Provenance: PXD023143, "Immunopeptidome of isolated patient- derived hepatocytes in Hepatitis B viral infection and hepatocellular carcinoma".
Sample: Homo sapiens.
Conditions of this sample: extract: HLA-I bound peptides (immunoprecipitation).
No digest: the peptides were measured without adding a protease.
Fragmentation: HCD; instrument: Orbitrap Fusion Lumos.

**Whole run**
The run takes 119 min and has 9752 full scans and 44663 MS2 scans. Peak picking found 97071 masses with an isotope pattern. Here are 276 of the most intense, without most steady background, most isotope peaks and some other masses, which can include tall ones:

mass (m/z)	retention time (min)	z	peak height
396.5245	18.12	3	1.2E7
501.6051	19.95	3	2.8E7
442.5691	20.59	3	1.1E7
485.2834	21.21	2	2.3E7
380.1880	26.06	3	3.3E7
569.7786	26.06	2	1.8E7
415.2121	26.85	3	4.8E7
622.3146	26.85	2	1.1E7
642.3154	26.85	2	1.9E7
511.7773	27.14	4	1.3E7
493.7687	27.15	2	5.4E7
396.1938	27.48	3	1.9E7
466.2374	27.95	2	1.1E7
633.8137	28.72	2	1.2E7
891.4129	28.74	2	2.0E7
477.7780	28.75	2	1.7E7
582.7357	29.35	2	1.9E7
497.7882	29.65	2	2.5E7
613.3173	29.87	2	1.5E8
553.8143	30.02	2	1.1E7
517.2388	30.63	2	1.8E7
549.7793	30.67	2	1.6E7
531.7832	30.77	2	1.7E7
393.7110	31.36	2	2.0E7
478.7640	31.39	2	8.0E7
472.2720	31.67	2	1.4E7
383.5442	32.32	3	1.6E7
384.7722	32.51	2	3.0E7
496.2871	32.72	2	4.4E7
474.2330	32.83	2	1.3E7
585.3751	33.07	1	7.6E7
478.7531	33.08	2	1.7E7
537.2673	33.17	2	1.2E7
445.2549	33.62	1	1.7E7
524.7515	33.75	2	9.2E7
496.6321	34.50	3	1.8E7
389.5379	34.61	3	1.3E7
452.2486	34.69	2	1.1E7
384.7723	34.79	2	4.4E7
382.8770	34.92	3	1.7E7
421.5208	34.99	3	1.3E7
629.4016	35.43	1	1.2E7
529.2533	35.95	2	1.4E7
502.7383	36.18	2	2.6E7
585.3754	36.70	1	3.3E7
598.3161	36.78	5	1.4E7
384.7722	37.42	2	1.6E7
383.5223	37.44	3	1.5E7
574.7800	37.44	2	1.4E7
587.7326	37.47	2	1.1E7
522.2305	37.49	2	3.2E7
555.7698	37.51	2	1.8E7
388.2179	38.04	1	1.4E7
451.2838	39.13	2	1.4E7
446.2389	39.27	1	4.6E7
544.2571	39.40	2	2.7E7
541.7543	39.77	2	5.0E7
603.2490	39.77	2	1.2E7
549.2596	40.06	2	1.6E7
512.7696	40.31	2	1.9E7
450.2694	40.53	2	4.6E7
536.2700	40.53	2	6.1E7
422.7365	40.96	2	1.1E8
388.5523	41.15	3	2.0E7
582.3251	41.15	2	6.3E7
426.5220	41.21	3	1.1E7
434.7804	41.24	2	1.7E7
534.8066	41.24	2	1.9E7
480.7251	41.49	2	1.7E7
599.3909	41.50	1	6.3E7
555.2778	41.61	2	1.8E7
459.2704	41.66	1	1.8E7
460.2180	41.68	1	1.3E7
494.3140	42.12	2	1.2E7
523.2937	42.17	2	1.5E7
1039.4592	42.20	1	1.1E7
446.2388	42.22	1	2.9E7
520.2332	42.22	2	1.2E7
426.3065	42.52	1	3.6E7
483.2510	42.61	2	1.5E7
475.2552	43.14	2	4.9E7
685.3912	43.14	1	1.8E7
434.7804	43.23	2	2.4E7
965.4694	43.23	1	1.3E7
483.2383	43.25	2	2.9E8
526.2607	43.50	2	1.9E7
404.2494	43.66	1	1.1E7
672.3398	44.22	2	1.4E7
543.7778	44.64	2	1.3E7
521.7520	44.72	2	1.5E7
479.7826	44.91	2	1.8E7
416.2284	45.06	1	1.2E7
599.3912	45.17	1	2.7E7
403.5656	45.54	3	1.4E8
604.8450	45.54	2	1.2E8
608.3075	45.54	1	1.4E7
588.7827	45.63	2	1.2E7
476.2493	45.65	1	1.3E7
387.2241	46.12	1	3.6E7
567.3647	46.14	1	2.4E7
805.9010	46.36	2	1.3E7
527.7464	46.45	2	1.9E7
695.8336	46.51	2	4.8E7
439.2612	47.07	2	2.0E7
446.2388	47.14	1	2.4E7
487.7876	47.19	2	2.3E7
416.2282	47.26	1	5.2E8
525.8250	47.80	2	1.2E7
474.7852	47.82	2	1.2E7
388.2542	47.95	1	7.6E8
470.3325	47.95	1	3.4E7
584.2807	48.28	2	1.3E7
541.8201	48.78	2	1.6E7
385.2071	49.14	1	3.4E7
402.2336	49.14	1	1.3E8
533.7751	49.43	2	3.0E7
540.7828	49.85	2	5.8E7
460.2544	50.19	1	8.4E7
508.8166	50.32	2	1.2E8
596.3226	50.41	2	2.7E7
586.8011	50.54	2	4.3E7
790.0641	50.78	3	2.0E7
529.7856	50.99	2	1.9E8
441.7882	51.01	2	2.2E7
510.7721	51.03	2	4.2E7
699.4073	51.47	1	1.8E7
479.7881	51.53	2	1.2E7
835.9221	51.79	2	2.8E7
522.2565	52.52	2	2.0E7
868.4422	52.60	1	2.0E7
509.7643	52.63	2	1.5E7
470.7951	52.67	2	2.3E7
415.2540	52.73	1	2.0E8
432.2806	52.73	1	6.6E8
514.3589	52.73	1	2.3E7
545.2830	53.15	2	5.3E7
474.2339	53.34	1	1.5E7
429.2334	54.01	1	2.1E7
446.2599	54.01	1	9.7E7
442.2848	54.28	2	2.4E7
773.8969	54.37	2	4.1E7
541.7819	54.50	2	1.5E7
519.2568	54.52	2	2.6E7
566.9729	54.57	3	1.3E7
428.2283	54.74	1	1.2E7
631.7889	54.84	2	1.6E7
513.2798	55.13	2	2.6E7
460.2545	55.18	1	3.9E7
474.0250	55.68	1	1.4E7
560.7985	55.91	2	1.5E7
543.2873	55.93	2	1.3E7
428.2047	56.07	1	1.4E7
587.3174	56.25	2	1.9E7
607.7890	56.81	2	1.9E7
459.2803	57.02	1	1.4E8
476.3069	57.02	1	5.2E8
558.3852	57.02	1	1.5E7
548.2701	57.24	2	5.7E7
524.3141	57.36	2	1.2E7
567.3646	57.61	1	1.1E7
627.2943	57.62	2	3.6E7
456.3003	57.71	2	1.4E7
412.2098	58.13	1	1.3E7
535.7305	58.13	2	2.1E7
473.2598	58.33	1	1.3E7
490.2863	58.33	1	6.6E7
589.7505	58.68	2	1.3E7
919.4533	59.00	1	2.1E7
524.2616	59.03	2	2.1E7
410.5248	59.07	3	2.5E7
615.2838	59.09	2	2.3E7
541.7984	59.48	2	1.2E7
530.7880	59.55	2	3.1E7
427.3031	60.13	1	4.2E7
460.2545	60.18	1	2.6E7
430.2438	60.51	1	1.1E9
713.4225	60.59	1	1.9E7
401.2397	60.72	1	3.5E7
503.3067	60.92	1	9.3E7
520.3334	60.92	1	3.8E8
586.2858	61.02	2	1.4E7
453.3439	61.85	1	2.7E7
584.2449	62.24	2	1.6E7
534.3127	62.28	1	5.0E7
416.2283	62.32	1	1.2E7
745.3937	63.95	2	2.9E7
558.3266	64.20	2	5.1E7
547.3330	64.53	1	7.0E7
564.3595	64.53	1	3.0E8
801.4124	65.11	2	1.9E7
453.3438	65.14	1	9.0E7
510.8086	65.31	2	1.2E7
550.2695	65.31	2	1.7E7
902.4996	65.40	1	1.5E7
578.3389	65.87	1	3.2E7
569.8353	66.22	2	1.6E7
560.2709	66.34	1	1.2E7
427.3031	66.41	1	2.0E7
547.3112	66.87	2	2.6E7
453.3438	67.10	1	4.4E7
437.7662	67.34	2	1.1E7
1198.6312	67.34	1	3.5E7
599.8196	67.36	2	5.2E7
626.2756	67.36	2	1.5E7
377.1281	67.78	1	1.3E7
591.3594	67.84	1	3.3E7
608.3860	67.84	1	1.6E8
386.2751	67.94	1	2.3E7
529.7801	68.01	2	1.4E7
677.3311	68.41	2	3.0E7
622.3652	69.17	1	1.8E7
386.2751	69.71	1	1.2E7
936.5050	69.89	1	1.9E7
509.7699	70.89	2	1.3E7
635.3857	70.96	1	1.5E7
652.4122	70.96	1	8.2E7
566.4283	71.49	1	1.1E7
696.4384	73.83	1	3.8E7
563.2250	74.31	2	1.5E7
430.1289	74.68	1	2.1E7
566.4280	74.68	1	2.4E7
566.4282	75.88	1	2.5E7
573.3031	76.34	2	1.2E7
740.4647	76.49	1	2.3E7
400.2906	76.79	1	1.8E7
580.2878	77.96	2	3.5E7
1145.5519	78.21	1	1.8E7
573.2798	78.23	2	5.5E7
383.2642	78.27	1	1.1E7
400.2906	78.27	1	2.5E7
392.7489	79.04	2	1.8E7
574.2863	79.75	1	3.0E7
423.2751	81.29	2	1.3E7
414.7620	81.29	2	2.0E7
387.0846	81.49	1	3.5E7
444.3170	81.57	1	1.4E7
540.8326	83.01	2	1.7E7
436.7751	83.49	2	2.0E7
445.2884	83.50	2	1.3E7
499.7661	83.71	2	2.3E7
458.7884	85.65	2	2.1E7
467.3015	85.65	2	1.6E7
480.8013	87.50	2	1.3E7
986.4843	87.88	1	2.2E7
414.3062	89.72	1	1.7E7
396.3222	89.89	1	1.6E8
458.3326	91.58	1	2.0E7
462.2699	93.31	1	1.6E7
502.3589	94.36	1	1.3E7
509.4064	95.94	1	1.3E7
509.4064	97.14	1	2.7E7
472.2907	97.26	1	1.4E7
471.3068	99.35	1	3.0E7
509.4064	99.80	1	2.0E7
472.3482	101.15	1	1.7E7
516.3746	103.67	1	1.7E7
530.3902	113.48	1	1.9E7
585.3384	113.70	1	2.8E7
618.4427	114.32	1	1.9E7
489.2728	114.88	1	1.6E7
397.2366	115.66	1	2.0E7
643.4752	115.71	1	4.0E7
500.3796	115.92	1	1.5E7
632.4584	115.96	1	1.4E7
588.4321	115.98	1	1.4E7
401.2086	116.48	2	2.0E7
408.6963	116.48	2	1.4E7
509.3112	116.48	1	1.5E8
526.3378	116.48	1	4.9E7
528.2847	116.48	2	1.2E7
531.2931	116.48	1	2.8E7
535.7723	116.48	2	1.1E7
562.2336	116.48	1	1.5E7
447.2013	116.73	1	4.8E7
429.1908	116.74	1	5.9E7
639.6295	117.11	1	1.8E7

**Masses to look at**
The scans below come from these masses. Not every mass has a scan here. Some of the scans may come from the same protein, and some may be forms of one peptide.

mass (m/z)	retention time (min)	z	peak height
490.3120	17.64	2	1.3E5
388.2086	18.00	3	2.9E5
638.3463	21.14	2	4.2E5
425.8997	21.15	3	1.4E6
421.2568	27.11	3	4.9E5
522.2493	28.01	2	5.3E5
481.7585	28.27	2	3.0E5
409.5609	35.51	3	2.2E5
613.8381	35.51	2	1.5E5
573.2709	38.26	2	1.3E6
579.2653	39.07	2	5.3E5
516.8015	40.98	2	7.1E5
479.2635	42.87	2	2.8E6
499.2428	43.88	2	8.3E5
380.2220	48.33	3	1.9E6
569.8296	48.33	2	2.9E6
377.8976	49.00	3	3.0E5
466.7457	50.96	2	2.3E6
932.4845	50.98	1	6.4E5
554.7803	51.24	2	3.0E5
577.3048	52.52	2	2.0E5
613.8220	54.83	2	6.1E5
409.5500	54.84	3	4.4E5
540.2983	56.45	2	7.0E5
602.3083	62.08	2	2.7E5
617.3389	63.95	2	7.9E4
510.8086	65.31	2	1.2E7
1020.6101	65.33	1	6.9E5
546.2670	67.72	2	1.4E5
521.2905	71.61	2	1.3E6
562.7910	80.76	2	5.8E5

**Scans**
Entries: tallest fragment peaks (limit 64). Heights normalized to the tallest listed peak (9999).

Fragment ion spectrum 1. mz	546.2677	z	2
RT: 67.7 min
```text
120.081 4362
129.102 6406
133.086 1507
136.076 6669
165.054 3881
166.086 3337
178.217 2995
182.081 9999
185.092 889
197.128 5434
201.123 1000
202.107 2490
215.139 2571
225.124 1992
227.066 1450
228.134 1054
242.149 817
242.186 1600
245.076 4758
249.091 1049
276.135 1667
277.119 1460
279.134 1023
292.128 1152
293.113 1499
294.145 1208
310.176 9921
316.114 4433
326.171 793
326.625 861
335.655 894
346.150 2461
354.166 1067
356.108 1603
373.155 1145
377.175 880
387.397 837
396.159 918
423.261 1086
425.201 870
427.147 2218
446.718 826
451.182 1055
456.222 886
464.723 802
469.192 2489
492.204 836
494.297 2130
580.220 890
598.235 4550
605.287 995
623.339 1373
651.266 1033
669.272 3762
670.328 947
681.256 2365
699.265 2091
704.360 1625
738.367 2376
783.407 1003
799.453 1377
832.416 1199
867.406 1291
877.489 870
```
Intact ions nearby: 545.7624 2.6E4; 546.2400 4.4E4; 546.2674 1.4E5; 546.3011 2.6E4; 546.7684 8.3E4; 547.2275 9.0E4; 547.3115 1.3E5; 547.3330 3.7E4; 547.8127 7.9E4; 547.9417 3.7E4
Match: [Gln->pyro-Glu]-QLEDEALKY [99%]
Source protein: F-box/LRR-repeat protein 20 (FBXL20, Q96IG2)
Peaks accounted for:
182.081 y1+
310.176 y2+
136.076 imm(Y)
197.128 a2+
245.076 internal ED
598.235 b5+
316.114 internal DEA
669.272 b6+
469.192 b4+
738.367 y6+
494.297 y4+
225.124 b2+
242.186 internal LK
227.066 internal ED-H2O
623.339 y5+
867.406 y7+
423.261 y3+
354.166 b3+
451.182 b4-H2O+
651.266 b6-H2O+
580.220 b5-H2O+
425.201 y7-H2O++
326.171 a3+

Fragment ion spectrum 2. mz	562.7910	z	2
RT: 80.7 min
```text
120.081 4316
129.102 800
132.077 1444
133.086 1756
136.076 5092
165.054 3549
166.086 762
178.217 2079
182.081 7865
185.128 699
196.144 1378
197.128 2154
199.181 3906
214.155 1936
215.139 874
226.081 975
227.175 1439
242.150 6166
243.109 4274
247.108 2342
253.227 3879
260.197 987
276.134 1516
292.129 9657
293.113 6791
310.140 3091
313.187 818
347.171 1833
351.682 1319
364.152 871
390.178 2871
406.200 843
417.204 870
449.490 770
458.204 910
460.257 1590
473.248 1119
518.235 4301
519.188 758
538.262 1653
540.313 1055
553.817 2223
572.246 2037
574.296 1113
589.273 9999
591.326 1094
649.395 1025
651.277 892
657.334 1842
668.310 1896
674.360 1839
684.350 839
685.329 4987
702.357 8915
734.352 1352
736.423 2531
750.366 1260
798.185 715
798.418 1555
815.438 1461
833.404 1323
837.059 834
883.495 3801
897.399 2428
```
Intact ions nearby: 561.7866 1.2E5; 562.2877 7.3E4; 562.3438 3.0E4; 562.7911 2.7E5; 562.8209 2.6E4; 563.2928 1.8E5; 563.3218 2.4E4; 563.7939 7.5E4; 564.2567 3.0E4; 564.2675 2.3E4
Match: NQFQALLQY [99%]
Source protein: Polypyrimidine tract-binding protein 3 (PTBP3, O95758) (or a close relative)
Peaks accounted for:
589.273 b5+
292.129 y2-H2O+
702.357 b6+
182.081 y1+
293.113 y2-NH3+
242.150 internal LQ
136.076 imm(Y)
685.329 b6-NH3+
120.081 imm(F)
518.235 b4+
243.109 b2+
199.181 internal LL-CO
310.140 y2+
390.178 b3+
572.246 b5-NH3+
214.155 internal LQ-CO
674.360 a6+
347.171 internal FQA
460.257 internal FQAL
798.418 b7-NH3+
276.134 internal QF
815.438 b7+
227.175 internal LL
226.081 b2-NH3+
406.200 y3-NH3+
684.350 b6-H2O+
313.187 internal QAL
185.128 internal AL

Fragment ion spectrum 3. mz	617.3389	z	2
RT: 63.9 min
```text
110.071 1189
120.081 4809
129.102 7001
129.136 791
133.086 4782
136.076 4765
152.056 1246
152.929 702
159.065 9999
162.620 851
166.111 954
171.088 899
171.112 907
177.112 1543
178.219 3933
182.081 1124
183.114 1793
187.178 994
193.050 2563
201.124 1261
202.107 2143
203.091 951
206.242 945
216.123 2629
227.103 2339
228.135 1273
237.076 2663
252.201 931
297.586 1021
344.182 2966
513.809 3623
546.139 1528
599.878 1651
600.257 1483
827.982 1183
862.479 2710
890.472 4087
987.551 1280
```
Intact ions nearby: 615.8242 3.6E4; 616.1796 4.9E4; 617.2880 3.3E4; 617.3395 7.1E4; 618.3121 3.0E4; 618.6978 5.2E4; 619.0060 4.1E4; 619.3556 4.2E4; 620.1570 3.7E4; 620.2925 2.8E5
Match: unknown

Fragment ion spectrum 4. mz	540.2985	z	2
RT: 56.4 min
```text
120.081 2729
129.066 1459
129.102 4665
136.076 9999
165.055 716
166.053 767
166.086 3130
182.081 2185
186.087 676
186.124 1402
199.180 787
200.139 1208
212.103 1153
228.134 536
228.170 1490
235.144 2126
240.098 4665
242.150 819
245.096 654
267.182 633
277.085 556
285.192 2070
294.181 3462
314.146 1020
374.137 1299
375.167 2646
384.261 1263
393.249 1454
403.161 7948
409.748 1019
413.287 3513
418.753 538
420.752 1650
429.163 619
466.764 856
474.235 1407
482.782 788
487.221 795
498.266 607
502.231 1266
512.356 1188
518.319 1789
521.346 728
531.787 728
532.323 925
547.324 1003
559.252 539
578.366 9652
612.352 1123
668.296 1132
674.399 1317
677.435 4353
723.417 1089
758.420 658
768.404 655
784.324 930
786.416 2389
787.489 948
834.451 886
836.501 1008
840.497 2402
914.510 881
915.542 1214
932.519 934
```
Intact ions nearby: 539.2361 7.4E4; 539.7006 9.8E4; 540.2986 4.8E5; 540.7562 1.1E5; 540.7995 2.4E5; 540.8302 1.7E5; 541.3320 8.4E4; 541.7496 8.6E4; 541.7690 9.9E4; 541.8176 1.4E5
Match: [Gln->pyro-Glu]-QQYVGKVKF [99%]
Source protein: ER membrane protein complex subunit 1 (EMC1, Q8N766)
Peaks accounted for:
136.076 imm(Y)
578.366 y5+
403.161 b3+
240.098 b2+
677.435 y6+
413.287 internal GKVK
294.181 y2+
166.086 y1+
120.081 imm(F)
375.167 a3+
840.497 y7+
786.416 b7+
285.192 internal VGK
420.752 y7++
228.170 internal KV
393.249 y3+
474.235 a4+
186.124 internal GK
502.231 b4+
384.261 internal VGKV
212.103 a2+
914.510 b8+
521.346 y4+
531.787 p-NH3++
758.420 a7+
768.404 b7-H2O+
559.252 b5+

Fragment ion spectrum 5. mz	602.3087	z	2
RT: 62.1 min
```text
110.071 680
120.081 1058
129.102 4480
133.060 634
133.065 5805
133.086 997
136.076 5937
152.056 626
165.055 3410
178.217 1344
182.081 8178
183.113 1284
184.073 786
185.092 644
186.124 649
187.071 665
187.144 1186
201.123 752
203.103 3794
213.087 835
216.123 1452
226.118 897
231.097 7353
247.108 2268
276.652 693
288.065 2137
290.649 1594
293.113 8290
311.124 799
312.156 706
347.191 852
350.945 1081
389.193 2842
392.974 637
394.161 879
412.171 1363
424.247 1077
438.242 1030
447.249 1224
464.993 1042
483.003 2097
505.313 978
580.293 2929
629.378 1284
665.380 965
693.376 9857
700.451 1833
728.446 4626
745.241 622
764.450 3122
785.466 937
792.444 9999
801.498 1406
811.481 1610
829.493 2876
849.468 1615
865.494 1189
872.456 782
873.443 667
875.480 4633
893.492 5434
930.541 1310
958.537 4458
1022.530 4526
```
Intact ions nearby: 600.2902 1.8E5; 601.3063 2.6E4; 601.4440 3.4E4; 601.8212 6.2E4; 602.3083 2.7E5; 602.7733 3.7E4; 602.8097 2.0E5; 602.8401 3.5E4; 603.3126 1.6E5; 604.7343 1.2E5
Match: RM[Oxidation]IYLVTEY [99%]
Source protein: Serine/threonine-protein kinase SIK3 (SIK3, Q9Y2K2)
Peaks accounted for:
792.444 b6+
693.376 b5+
293.113 y2-H2O+
182.081 y1+
231.097 internal TE
136.076 imm(Y)
893.492 b7+
875.480 b7-H2O+
728.446 b6-CH4SO+
1022.530 b8+
958.537 b8-CH4SO+
203.103 internal TE-CO
764.450 a6+
580.293 b4+
829.493 b7-CH4SO+
290.649 b4++
412.171 y3+
183.113 internal VT-H2O
629.378 b5-CH4SO+
447.249 b7++
865.494 a7+
438.242 b7-H2O++
665.380 a5+
394.161 y3-H2O+
347.191 b5++
213.087 internal TE-H2O
311.124 y2+
201.123 internal VT

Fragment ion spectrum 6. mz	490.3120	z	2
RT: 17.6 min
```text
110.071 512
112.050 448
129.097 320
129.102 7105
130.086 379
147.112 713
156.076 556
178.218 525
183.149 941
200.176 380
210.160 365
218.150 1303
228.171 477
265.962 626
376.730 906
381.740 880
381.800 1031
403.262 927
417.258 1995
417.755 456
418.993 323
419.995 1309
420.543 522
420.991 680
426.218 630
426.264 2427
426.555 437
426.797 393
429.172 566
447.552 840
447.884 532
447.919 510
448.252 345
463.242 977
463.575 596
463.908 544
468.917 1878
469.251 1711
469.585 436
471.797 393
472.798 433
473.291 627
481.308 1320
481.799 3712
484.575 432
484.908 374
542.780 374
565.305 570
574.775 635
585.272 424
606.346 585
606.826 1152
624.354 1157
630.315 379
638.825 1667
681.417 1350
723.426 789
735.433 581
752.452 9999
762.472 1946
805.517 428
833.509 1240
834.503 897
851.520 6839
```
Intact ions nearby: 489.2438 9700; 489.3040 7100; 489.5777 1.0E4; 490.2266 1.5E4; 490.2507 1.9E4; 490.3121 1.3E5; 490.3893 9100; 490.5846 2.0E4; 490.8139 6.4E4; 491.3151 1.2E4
Match: KVAGRIHAK [99%]
Source protein: Lysine--tRNA ligase (KARS1, Q15046)
Peaks accounted for:
752.452 y7+
129.102 y1-H2O+
851.520 y8+
481.799 p-NH3++
426.264 y8++
417.258 b8++
762.472 b7+
681.417 y6+
481.308 p-H2O++
218.150 y2+
833.509 b8+
376.730 y7++
381.740 b7++
147.112 y1+
110.071 imm(H)
228.171 b2+
417.755 y8-NH3++
805.517 a8+
200.176 a2+
130.086 y1-NH3+
210.160 b2-H2O+

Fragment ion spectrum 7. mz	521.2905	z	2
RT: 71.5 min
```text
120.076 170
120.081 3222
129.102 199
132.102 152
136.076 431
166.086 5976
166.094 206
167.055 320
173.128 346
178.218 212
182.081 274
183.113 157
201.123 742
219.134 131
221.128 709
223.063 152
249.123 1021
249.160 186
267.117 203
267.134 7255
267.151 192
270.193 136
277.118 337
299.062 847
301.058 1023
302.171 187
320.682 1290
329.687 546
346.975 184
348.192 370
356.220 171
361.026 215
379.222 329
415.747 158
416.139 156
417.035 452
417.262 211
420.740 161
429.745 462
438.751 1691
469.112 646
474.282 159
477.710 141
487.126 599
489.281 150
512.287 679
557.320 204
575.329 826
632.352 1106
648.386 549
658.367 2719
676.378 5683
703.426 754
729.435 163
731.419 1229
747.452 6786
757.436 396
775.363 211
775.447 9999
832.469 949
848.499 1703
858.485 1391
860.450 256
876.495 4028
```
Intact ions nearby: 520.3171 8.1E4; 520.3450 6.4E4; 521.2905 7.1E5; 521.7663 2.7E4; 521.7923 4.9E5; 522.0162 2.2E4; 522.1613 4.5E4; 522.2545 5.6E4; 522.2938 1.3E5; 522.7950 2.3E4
Match: RLFGTTVTF [99%]
Source protein: V-type proton ATPase subunit S1 (ATP6AP1, Q15904)
Peaks accounted for:
775.447 b7+
267.134 y2+
747.452 a7+
166.086 y1+
676.378 b6+
876.495 b8+
120.081 imm(F)
658.367 b6-H2O+
848.499 a8+
438.751 b8++
858.485 b8-H2O+
249.123 y2-H2O+
575.329 b5+
201.123 internal TV
512.287 p-H2O++
648.386 a6+
329.687 b6-H2O++
429.745 b8-H2O++
757.436 b7-H2O+
348.192 y3-H2O+
173.128 internal TV-CO
379.222 b7-H2O++
417.262 b3+
557.320 b5-H2O+
302.171 internal TTV
474.282 b4+
183.113 internal TV-H2O
270.193 b2+

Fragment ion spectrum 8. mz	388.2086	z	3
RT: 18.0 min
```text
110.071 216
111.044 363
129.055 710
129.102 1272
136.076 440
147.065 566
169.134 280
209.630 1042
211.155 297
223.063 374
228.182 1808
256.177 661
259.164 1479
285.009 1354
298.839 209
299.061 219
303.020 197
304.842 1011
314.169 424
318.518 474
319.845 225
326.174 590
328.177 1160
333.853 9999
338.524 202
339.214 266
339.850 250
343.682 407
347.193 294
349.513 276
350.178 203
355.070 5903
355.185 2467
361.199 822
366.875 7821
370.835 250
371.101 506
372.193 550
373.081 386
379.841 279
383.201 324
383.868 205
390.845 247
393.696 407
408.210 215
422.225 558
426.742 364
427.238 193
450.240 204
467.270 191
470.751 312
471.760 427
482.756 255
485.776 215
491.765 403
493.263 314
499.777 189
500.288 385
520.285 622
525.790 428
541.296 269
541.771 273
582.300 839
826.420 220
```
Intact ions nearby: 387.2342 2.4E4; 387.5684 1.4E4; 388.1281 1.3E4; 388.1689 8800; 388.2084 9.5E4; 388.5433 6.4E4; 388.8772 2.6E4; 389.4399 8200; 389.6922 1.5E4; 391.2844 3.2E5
Match: RVM[Oxidation]QDRRSV [80%]
Source protein: FERM domain-containing protein 6 (FRMD6, Q96NE9), if the peptide is right
Peaks accounted for:
366.875 p-CH4SO+++
228.182 a2+
259.164 y4++
582.300 b5-CH4SO+
256.177 b2+
372.193 y6-NH3++
500.288 y4-NH3+
470.751 b7-H2O++
339.214 b3-CH4SO+
467.270 b4-CH4SO+

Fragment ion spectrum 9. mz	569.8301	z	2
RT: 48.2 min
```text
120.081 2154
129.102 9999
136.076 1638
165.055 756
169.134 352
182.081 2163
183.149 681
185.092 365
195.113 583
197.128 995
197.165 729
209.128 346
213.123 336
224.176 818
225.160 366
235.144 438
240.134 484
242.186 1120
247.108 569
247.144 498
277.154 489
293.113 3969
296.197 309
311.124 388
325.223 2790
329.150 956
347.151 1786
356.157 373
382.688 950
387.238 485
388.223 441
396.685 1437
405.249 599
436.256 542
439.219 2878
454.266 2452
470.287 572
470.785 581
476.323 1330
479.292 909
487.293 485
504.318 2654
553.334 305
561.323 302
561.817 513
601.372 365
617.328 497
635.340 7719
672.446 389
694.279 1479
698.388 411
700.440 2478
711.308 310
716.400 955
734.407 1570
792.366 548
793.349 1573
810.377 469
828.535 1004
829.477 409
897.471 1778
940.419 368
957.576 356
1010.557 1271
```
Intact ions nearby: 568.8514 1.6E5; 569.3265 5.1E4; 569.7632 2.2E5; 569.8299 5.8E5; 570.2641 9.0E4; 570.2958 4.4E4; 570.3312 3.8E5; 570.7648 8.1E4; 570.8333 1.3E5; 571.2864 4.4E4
Match: KLYVPVKEY [99%]
Source protein: KH domain-containing RNA-binding protein QKI (QKI, Q96PU8)
Peaks accounted for:
635.340 y5+
293.113 y2-H2O+
439.219 y3+
325.223 internal PVK
504.318 b4+
700.440 b6+
454.266 internal PVKE
182.081 y1+
897.471 y7+
136.076 imm(Y)
734.407 y6+
476.323 a4+
1010.557 y8+
242.186 b2+
828.535 b7+
197.128 internal VP
716.400 y6-H2O+
479.292 b8++
224.176 b2-H2O+
405.249 b3+
470.785 b8-H2O++ iso1
470.287 b8-H2O++
617.328 y5-H2O+
277.154 internal LY
487.293 b4-NH3+
387.238 b3-H2O+
388.223 b3-NH3+
672.446 a6+
311.124 y2+
225.160 b2-NH3+
601.372 b5+
957.576 b8+
169.134 internal VP-CO
296.197 internal VPV

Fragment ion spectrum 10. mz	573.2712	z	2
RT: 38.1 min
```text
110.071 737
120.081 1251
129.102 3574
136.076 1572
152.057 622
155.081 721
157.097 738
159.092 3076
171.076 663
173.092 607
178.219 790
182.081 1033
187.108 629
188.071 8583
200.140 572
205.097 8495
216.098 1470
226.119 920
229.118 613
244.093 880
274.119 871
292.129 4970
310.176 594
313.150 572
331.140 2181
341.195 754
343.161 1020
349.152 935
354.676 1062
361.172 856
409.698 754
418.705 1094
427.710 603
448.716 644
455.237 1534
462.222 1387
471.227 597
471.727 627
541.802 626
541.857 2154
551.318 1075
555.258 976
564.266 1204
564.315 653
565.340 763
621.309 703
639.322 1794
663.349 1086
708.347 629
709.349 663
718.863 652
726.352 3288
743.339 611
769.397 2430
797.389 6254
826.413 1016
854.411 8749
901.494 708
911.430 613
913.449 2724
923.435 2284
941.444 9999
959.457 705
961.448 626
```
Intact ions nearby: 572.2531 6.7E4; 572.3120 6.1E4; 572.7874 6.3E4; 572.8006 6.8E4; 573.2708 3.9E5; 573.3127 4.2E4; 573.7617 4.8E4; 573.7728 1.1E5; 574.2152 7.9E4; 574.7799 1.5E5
Match: SPRNPSSAGSW [99%]
Source protein: Fibrinogen alpha chain (FGA, P02671)
Peaks accounted for:
941.444 b10+
854.411 b9+
205.097 y1+
797.389 b8+
292.129 y2+
726.352 b7+
159.092 imm(W)
913.449 a10+
769.397 a8+
923.435 b10-H2O+
331.140 y3-H2O+
639.322 b6+
455.237 b4+
216.098 internal SAG
462.222 b10-H2O++
564.266 p-H2O++
418.705 b9-H2O++
354.676 b7-H2O++
343.161 internal PSSA
826.413 a9+
349.152 y3+
274.119 y2-H2O+
341.195 b3+
157.097 a2+
621.309 b6-H2O+
708.347 b7-H2O+
471.727 b10++ iso1
961.448 y9+
427.710 b9++
471.227 b10++

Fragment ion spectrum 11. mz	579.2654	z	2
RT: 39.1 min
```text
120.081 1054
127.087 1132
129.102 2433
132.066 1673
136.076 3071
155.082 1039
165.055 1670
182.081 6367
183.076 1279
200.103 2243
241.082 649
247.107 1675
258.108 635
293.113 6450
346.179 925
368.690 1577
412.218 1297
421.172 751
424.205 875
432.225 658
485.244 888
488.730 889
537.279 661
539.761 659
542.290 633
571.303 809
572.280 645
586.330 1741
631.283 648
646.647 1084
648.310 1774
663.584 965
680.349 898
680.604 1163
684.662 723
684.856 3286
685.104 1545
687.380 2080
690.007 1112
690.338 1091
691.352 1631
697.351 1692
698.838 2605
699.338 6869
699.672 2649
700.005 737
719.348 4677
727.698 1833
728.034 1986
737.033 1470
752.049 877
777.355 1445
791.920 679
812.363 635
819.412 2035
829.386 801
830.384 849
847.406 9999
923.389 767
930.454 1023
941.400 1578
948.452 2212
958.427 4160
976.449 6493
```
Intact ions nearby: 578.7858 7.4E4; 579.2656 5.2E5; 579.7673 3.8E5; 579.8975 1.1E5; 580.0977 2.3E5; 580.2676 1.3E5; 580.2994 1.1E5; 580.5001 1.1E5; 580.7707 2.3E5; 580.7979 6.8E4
Match: AQERSFQEY [99%]
Source protein: Guanylate-binding protein 4 (GBP4, Q96PP9)
Peaks accounted for:
847.406 b7+
976.449 b8+
293.113 y2-H2O+
182.081 y1+
719.348 b6+
958.427 y7+
136.076 imm(Y)
200.103 b2+
948.452 a8+
819.412 a7+
691.352 a6+
941.400 y7-NH3+
183.076 b2-NH3+
120.081 imm(F)
488.730 b8++
485.244 b4+
424.205 b7++
830.384 b7-NH3+
829.386 y6+
421.172 y3-H2O+
572.280 b5+
258.108 internal QE
812.363 y6-NH3+

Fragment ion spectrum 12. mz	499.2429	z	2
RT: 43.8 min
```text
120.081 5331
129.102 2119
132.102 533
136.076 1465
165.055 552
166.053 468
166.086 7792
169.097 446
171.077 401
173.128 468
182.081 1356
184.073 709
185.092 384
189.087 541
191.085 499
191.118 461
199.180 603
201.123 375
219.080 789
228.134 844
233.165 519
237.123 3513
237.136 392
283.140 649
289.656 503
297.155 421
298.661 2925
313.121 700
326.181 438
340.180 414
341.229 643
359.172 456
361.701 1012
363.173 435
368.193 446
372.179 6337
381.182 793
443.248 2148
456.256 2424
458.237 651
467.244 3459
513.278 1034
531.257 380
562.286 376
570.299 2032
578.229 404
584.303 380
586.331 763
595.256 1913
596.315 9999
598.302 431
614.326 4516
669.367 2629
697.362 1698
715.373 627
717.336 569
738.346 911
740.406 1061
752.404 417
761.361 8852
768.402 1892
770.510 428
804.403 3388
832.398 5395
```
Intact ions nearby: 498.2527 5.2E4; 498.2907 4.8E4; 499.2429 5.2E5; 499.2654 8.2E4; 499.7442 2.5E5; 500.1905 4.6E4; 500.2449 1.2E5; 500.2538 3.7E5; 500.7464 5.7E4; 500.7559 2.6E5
Match: RIADGTM[Oxidation]AF [99%]
Source protein: Homogentisate 1,2-dioxygenase (HGD, Q93099)
Peaks accounted for:
596.315 b6-H2O+
761.361 b7+
166.086 y1+
372.179 b7-H2O++
832.398 b8+
120.081 imm(F)
614.326 b6+
237.123 y2+
467.244 p-CH4SO++
804.403 a8+
298.661 b6-H2O++
456.256 b4+
768.402 b8-CH4SO+
697.362 b7-CH4SO+
513.278 b5+
381.182 b7++
219.080 internal M[Oxidation]A
586.331 a6+
341.229 b3+
191.085 internal M[Oxidation]A-CO

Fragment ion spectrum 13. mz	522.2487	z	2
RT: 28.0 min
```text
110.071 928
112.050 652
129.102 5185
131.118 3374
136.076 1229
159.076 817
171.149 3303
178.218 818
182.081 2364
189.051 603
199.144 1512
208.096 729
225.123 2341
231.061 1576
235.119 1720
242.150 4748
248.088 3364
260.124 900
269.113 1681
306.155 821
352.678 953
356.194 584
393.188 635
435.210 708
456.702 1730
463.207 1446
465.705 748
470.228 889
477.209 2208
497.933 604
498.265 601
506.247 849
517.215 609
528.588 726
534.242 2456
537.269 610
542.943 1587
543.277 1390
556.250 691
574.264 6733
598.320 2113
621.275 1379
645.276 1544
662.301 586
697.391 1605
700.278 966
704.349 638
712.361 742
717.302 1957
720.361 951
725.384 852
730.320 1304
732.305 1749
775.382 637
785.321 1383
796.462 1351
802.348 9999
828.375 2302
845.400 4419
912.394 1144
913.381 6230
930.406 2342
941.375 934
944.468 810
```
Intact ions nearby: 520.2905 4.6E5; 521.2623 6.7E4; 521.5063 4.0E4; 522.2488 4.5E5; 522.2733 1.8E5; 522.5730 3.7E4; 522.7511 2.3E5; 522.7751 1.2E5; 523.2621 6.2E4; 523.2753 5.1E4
Match: IQNNPHASY [99%]
Source protein: Hepatoma-derived growth factor-related protein 2 (HDGFL2, Q7Z4V5)
Peaks accounted for:
802.348 y7+
574.264 y5+
913.381 y8-NH3+
242.150 b2+
845.400 b8-NH3+
182.081 y1+
930.406 y8+
225.123 b2-NH3+
477.209 y4+
456.702 y8-H2O++
235.119 internal PH
269.113 y2+
463.207 internal NNPH
785.321 y7-NH3+
136.076 imm(Y)
912.394 y8-H2O+
352.678 b6++
110.071 imm(H)
470.228 b4+
306.155 internal PHA
159.076 internal AS
465.705 y8++
556.250 y5-H2O+
704.349 b6+
775.382 b7+
393.188 internal PHAS
356.194 b3+

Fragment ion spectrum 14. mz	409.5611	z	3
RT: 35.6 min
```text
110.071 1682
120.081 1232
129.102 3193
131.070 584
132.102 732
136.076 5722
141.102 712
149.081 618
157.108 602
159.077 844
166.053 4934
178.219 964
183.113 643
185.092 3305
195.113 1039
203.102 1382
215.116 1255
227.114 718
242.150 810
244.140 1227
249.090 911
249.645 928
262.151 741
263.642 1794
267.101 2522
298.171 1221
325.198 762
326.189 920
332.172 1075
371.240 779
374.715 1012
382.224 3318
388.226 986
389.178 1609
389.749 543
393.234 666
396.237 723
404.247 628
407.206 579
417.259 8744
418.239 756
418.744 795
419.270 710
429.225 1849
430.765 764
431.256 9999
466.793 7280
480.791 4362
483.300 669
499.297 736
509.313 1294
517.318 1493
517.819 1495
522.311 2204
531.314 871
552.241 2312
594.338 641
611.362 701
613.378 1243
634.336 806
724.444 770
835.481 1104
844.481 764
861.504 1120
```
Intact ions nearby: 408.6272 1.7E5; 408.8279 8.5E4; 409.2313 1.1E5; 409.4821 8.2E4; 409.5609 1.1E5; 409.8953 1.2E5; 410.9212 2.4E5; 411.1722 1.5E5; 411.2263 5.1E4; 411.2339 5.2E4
Match: RPRGPSPLVTM[Oxidation] [99%]
Source protein: Serine/threonine-protein kinase SIK3 (SIK3, Q9Y2K2)
Peaks accounted for:
431.256 b8++
166.053 y1+
480.791 b9++
267.101 y2+
522.311 b10-H2O++
203.102 y2-CH4SO+
861.504 b8+
374.715 b7++
388.226 p-CH4SO+++
326.189 b6++
249.090 y2-H2O+
531.314 b10++
634.336 b6-NH3+
844.481 b8-NH3+
393.234 b3-NH3+

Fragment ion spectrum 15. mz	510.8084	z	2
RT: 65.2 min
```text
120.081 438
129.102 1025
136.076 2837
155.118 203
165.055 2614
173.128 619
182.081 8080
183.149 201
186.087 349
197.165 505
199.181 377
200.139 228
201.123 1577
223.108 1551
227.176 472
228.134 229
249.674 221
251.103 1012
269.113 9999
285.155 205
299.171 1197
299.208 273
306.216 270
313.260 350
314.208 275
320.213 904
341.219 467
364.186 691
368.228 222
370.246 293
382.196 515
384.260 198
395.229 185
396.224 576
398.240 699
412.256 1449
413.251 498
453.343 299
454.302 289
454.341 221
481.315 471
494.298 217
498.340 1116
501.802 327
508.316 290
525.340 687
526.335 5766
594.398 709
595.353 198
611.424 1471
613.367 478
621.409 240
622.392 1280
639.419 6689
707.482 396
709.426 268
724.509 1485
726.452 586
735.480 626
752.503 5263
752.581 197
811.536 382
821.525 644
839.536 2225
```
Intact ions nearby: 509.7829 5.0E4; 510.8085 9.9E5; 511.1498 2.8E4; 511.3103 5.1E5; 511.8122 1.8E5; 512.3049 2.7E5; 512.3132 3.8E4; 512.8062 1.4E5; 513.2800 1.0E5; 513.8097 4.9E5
Match: KVANIILSY [99%]
Source protein: Spatacsin (SPG11, Q96JI7)
Peaks accounted for:
269.113 y2+
182.081 y1+
639.419 b6+
526.335 b5+
752.503 b7+
136.076 imm(Y)
839.536 b8+
201.123 internal LS
724.509 a7+
611.424 a6+
412.256 internal ANII
622.392 b6-NH3+
299.171 internal ANI
498.340 a5+
251.103 y2-H2O+
320.213 b6++
398.240 internal VANI
364.186 y3-H2O+
821.525 b8-H2O+
735.480 b7-NH3+
173.128 internal LS-CO
396.224 b4-NH3+
382.196 y3+
413.251 b4+
227.176 internal II
341.219 internal NII
811.536 a8+
199.181 internal II-CO
186.087 internal AN
501.802 p-H2O++
454.302 internal NIIL
314.208 internal ILS
299.208 b3+
621.409 b6-H2O+
228.134 internal NI
200.139 internal NI-CO
285.155 internal VAN

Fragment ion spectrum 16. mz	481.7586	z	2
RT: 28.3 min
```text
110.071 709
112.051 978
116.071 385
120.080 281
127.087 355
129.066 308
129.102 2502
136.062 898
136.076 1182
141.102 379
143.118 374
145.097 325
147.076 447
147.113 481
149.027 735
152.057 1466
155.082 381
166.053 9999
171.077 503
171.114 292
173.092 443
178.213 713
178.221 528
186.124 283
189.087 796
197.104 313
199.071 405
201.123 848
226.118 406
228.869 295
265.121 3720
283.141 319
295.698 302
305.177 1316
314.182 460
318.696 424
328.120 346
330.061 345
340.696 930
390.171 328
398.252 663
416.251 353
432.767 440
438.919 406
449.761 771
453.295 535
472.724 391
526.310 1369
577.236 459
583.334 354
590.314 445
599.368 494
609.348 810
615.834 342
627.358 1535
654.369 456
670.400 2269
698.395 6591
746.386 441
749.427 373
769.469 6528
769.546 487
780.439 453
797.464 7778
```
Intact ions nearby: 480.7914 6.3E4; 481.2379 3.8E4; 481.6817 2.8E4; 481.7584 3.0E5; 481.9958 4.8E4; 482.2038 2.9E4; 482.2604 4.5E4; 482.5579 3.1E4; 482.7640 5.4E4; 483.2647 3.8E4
Match: RQIQTAVM[Oxidation] [99%]
Source protein: KH domain-containing RNA-binding protein QKI (QKI, Q96PU8)
Peaks accounted for:
166.053 y1+
797.464 b7+
698.395 b6+
769.469 a7+
265.121 y2+
670.400 a6+
627.358 b5+
526.310 b4+
305.177 b5-H2O++
340.696 b6-H2O++
201.123 y2-CH4SO+
609.348 b5-H2O+
449.761 p-CH4SO++
398.252 b3+
314.182 b5++
780.439 b7-NH3+
173.092 internal TA
155.082 internal TA-H2O
143.118 internal AV-CO
145.097 internal TA-CO
171.114 internal AV

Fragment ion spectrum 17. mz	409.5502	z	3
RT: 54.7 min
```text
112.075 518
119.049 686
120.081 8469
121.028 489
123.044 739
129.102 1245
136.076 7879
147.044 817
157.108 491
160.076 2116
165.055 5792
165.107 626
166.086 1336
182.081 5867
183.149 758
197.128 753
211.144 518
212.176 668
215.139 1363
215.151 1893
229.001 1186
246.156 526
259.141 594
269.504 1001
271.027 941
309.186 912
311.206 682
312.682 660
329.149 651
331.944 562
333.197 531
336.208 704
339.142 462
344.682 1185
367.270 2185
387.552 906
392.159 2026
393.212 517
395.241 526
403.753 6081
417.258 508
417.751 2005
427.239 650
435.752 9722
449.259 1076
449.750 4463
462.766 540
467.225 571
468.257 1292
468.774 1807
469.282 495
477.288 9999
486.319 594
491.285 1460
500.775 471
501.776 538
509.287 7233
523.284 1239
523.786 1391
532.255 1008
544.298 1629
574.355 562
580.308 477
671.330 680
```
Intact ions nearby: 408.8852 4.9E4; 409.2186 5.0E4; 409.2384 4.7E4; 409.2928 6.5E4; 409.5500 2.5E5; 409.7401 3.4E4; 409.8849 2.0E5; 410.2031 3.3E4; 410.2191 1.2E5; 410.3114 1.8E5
Match: RLM[Oxidation]DRPIFY [99%]
Source protein: N-acetylgalactosamine-6-sulfatase (GALNS, P34059)
Peaks accounted for:
120.081 imm(F)
136.076 imm(Y)
182.081 y1+
449.750 b7++
523.786 b8++ iso1
468.257 b4-CH4SO+
523.284 b8++
344.682 b5++
532.255 b4+
671.330 b5-NH3+
329.149 y2+
393.212 b6++

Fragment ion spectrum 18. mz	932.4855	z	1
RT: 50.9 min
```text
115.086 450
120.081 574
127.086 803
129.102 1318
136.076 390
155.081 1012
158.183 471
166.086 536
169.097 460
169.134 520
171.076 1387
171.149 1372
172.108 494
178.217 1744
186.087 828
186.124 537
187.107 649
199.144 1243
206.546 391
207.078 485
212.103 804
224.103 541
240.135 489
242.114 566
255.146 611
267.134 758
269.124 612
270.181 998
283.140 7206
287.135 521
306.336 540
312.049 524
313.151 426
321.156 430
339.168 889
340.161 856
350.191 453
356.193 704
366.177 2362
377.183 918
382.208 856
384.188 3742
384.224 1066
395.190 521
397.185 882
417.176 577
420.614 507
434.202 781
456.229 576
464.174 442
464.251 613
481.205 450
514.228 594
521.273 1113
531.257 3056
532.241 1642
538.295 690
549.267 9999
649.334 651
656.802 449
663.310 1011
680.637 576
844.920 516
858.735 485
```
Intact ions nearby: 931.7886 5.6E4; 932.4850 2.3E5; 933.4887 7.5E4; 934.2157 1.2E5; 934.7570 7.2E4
Match: VVANPGQTF [99%]
Source protein: Hyaluronidase-1 (HYAL1, Q12794)
Peaks accounted for:
549.267 y5+
283.140 internal ANP
384.188 internal PGQT
531.257 y5-H2O+
532.241 y5-NH3+
171.149 a2+
199.144 b2+
521.273 b6-NH3+
384.224 b4+
663.310 y6+
270.181 b3+
377.183 y3-H2O+
397.185 internal NPGQ
382.208 internal VANP
340.161 internal ANPG
434.202 y4-H2O+
267.134 y2+
538.295 b6+
649.334 b7-NH3+
464.251 b5-NH3+
269.124 internal NPG
120.081 imm(F)
166.086 y1+
287.135 internal GQT
395.190 y3+

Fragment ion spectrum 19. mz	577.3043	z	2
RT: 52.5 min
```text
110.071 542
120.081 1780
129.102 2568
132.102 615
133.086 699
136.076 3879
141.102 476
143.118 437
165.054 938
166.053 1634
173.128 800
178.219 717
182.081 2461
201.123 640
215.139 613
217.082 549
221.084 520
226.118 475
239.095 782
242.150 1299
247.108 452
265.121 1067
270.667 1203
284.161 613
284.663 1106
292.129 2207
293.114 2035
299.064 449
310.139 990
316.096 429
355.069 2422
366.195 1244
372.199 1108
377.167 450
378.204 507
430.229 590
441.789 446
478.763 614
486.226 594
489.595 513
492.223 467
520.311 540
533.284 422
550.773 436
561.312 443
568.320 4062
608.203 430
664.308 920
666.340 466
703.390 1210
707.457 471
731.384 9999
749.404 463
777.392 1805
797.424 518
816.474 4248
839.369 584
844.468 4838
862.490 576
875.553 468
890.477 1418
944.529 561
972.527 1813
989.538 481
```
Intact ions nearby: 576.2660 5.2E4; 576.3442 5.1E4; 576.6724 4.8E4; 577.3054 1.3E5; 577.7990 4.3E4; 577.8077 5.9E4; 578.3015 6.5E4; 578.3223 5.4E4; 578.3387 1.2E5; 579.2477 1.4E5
Match: RSQPVYIQY [98%]
Source protein: Polypyrimidine tract-binding protein 3 (PTBP3, O95758)
Peaks accounted for:
731.384 b6+
844.468 b7+
816.474 a7+
568.320 b5+
136.076 imm(Y)
182.081 y1+
292.129 y2-H2O+
293.114 y2-NH3+
972.527 b8+
242.150 internal IQ
366.195 b6++
703.390 a6+
372.199 b3+
284.663 b5++
310.139 y2+
944.529 a8+
226.118 internal QP

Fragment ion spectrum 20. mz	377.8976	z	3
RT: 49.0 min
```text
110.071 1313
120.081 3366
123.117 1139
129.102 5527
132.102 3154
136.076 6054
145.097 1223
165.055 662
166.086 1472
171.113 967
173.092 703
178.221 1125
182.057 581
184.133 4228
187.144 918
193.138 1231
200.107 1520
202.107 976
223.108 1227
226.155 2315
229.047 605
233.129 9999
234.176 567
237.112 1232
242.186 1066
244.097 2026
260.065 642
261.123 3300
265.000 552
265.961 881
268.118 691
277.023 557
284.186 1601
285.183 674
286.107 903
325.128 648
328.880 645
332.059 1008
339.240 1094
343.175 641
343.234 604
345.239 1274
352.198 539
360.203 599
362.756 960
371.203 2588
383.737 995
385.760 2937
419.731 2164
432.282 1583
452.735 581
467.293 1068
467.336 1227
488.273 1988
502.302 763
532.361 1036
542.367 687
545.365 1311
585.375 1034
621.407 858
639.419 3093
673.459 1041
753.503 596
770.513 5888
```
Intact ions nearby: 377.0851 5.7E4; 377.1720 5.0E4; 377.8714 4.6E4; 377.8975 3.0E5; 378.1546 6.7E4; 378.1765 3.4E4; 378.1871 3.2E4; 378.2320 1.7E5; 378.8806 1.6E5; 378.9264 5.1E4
Match: TPYPKLKTAL [99%]
Source protein: Spatacsin (SPG11, Q96JI7)
Peaks accounted for:
136.076 imm(Y)
770.513 y7+
132.102 y1+
639.419 internal PKLKTA
385.760 y7++
432.282 y4+
545.365 y5+
467.336 internal PKLK
339.240 internal PKL
467.293 y8++
673.459 y6+
171.113 a2+
502.302 internal YPKL
343.234 internal LKT

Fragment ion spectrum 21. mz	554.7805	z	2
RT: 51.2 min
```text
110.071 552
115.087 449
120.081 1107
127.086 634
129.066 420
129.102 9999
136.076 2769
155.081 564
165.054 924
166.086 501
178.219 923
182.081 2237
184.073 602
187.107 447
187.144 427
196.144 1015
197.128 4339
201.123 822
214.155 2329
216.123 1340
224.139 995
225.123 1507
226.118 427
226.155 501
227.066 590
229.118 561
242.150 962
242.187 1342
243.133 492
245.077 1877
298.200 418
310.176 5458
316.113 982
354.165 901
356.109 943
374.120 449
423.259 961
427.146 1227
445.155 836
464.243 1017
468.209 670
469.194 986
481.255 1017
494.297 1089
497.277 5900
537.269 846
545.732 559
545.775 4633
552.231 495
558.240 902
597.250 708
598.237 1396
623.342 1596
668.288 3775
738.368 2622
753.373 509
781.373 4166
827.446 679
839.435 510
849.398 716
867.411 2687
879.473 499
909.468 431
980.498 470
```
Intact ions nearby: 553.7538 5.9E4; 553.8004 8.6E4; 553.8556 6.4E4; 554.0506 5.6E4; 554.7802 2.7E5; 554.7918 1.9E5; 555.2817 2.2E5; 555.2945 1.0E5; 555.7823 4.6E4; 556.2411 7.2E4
Against scan 1, this peptide measures about 17.03 Da heavier. The peaks in common include that scan's y1+, y2+, y3+, y4+, y5+, y6+ and y7+. Moved by the same mass: that scan's b2+ to 242.150.
Match: QLEDEALKY [99%]
Source protein: F-box/LRR-repeat protein 20 (FBXL20, Q96IG2)
Peaks accounted for:
310.176 y2+
545.775 p-H2O++
781.373 b7-H2O+
668.288 b6-H2O+
136.076 imm(Y)
867.411 y7+
738.368 y6+
214.155 a2+
182.081 y1+
245.077 internal ED
623.342 y5+
225.123 b2-NH3+
598.237 b5-NH3+
242.187 internal LK
494.297 y4+
464.243 b8++
224.139 b2-H2O+
469.194 b4-NH3+
316.113 internal DEA
242.150 b2+
423.259 y3+
356.109 internal EDE-H2O
354.165 b3-NH3+
445.155 internal EDEA
849.398 y7-H2O+
597.250 b5-H2O+
468.209 b4-H2O+
227.066 internal ED-H2O
243.133 internal LE
980.498 y8+
374.120 internal EDE
909.468 b8-H2O+

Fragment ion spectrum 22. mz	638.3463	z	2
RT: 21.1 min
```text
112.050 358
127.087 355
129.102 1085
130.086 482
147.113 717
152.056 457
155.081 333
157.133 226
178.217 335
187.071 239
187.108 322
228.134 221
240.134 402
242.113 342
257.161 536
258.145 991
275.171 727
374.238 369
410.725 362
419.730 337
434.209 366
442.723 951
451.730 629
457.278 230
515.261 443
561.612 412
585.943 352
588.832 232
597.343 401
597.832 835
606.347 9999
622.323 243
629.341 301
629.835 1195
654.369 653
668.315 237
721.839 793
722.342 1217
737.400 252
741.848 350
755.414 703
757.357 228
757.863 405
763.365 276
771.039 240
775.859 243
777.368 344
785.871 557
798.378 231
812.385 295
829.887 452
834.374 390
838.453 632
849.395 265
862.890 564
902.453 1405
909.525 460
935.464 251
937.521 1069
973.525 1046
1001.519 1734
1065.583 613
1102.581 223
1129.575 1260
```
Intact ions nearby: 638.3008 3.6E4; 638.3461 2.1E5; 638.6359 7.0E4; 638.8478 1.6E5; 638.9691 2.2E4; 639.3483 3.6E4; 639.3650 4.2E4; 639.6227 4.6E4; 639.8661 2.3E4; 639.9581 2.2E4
Match: ALRNQATM[Oxidation]VQK [99%]
Source protein: Diacylglycerol kinase zeta (DGKZ, Q13574)
Peaks accounted for:
606.347 p-CH4SO++
1001.519 b9+
902.453 b8+
1129.575 b10+
629.835 p-NH3++
129.102 y1-H2O+
937.521 b9-CH4SO+
973.525 a9+
258.145 y2-NH3+
442.723 b8-H2O++
275.171 y2+
147.113 y1+
755.414 b7+
654.369 b6+
838.453 b8-CH4SO+
451.730 b8++
1065.583 b10-CH4SO+
257.161 y2-H2O+
130.086 y1-NH3+
374.238 y3+
629.341 p-H2O++
737.400 b7-H2O+
935.464 y8+
622.323 y5+
457.278 y4-CH4SO+
157.133 a2+

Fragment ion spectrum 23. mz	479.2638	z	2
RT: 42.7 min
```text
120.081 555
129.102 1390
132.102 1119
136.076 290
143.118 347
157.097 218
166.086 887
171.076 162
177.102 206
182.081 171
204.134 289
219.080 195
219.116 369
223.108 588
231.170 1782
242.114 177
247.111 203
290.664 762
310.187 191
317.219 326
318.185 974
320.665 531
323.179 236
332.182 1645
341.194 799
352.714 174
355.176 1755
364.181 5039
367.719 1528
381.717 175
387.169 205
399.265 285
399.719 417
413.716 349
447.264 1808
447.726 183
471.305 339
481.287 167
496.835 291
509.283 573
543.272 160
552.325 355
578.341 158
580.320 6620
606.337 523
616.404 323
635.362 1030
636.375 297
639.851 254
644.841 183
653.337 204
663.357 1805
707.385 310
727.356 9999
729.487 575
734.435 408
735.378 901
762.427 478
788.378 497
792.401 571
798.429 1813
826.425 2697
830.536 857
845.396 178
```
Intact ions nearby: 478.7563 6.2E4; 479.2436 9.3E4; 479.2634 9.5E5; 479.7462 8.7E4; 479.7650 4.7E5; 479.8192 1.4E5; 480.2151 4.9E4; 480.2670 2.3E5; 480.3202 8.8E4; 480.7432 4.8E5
Match: SPRPAAM[Oxidation]VL [99%]
Source protein: Netrin-4 (NTN4, Q9HB63)
Peaks accounted for:
727.356 b7+
580.320 b6+
364.181 b7++
826.425 b8+
798.429 a8+
447.264 p-CH4SO++
663.357 b7-CH4SO+
231.170 y2+
355.176 b7-H2O++
132.102 y1+
341.194 b3+
290.664 b6++
509.283 b5+
762.427 b8-CH4SO+
219.116 internal M[Oxidation]V-CO
552.325 a6+
413.716 b8++
323.179 b3-H2O+
157.097 a2+
387.169 internal PAAM[Oxidation]
247.111 internal M[Oxidation]V
219.080 internal AM[Oxidation]
481.287 a5+

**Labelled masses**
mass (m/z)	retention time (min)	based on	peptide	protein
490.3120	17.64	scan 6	KVAGRIHAK	KARS1
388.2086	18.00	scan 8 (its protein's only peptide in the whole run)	RVM[Oxidation]QDRRSV (uncertain)	FRMD6, if the peptide is right (rests on one peptide)
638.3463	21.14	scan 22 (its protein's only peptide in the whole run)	ALRNQATM[Oxidation]VQK	DGKZ (rests on one peptide)
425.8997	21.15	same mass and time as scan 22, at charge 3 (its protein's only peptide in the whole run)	ALRNQATM[Oxidation]VQK	DGKZ (rests on one peptide)
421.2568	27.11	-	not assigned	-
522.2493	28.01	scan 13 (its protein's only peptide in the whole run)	IQNNPHASY	HDGFL2 (rests on one peptide)
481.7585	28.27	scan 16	RQIQTAVM[Oxidation]	QKI
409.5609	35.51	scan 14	RPRGPSPLVTM[Oxidation]	SIK3
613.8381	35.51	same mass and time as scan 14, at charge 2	RPRGPSPLVTM[Oxidation]	SIK3
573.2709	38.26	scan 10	SPRNPSSAGSW	FGA
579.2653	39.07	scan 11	AQERSFQEY	GBP4
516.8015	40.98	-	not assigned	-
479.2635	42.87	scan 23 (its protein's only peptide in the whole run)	SPRPAAM[Oxidation]VL	NTN4 (rests on one peptide)
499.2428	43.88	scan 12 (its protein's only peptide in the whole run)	RIADGTM[Oxidation]AF	HGD (rests on one peptide)
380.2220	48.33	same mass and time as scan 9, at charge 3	KLYVPVKEY	QKI
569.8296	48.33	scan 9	KLYVPVKEY	QKI
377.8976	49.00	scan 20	TPYPKLKTAL	SPG11
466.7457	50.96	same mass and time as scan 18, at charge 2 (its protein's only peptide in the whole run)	VVANPGQTF	HYAL1 (rests on one peptide)
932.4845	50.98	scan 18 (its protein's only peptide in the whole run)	VVANPGQTF	HYAL1 (rests on one peptide)
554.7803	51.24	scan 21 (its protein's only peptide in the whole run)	QLEDEALKY	FBXL20 (rests on one peptide)
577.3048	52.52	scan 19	RSQPVYIQY	PTBP3
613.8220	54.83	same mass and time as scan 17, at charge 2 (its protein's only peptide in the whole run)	RLM[Oxidation]DRPIFY	GALNS (rests on one peptide)
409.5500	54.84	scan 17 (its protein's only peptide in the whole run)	RLM[Oxidation]DRPIFY	GALNS (rests on one peptide)
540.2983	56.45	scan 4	[Gln->pyro-Glu]-QQYVGKVKF	EMC1
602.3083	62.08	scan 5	RM[Oxidation]IYLVTEY	SIK3
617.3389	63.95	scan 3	not assigned	-
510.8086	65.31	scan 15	KVANIILSY	SPG11
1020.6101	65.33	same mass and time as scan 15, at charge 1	KVANIILSY	SPG11
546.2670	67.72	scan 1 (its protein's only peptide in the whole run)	[Gln->pyro-Glu]-QLEDEALKY	FBXL20 (rests on one peptide)
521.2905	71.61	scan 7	RLFGTTVTF	ATP6AP1
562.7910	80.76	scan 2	NQFQALLQY	PTBP3 (or a close relative)

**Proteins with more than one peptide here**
- Scans 2 and 19: 2 peptides of Polypyrimidine tract-binding protein 3 (PTBP3, O95758). These scans cover residues 122-130 and 218-226 of its 552 residues. 1 of the peptides could also come from a close relative.
- Scans 5 and 14: 2 peptides of Serine/threonine-protein kinase SIK3 (SIK3, Q9Y2K2). These scans cover residues 136-144 and 567-577 of its 1321 residues.
- Scans 9 and 16: 2 peptides of KH domain-containing RNA-binding protein QKI (QKI, Q96PU8). These scans cover residues 85-93 and 256-263 of its 341 residues.
- Scans 15 and 20: 2 peptides of Spatacsin (SPG11, Q96JI7). These scans cover residues 1121-1130 and 1273-1281 of its 2443 residues.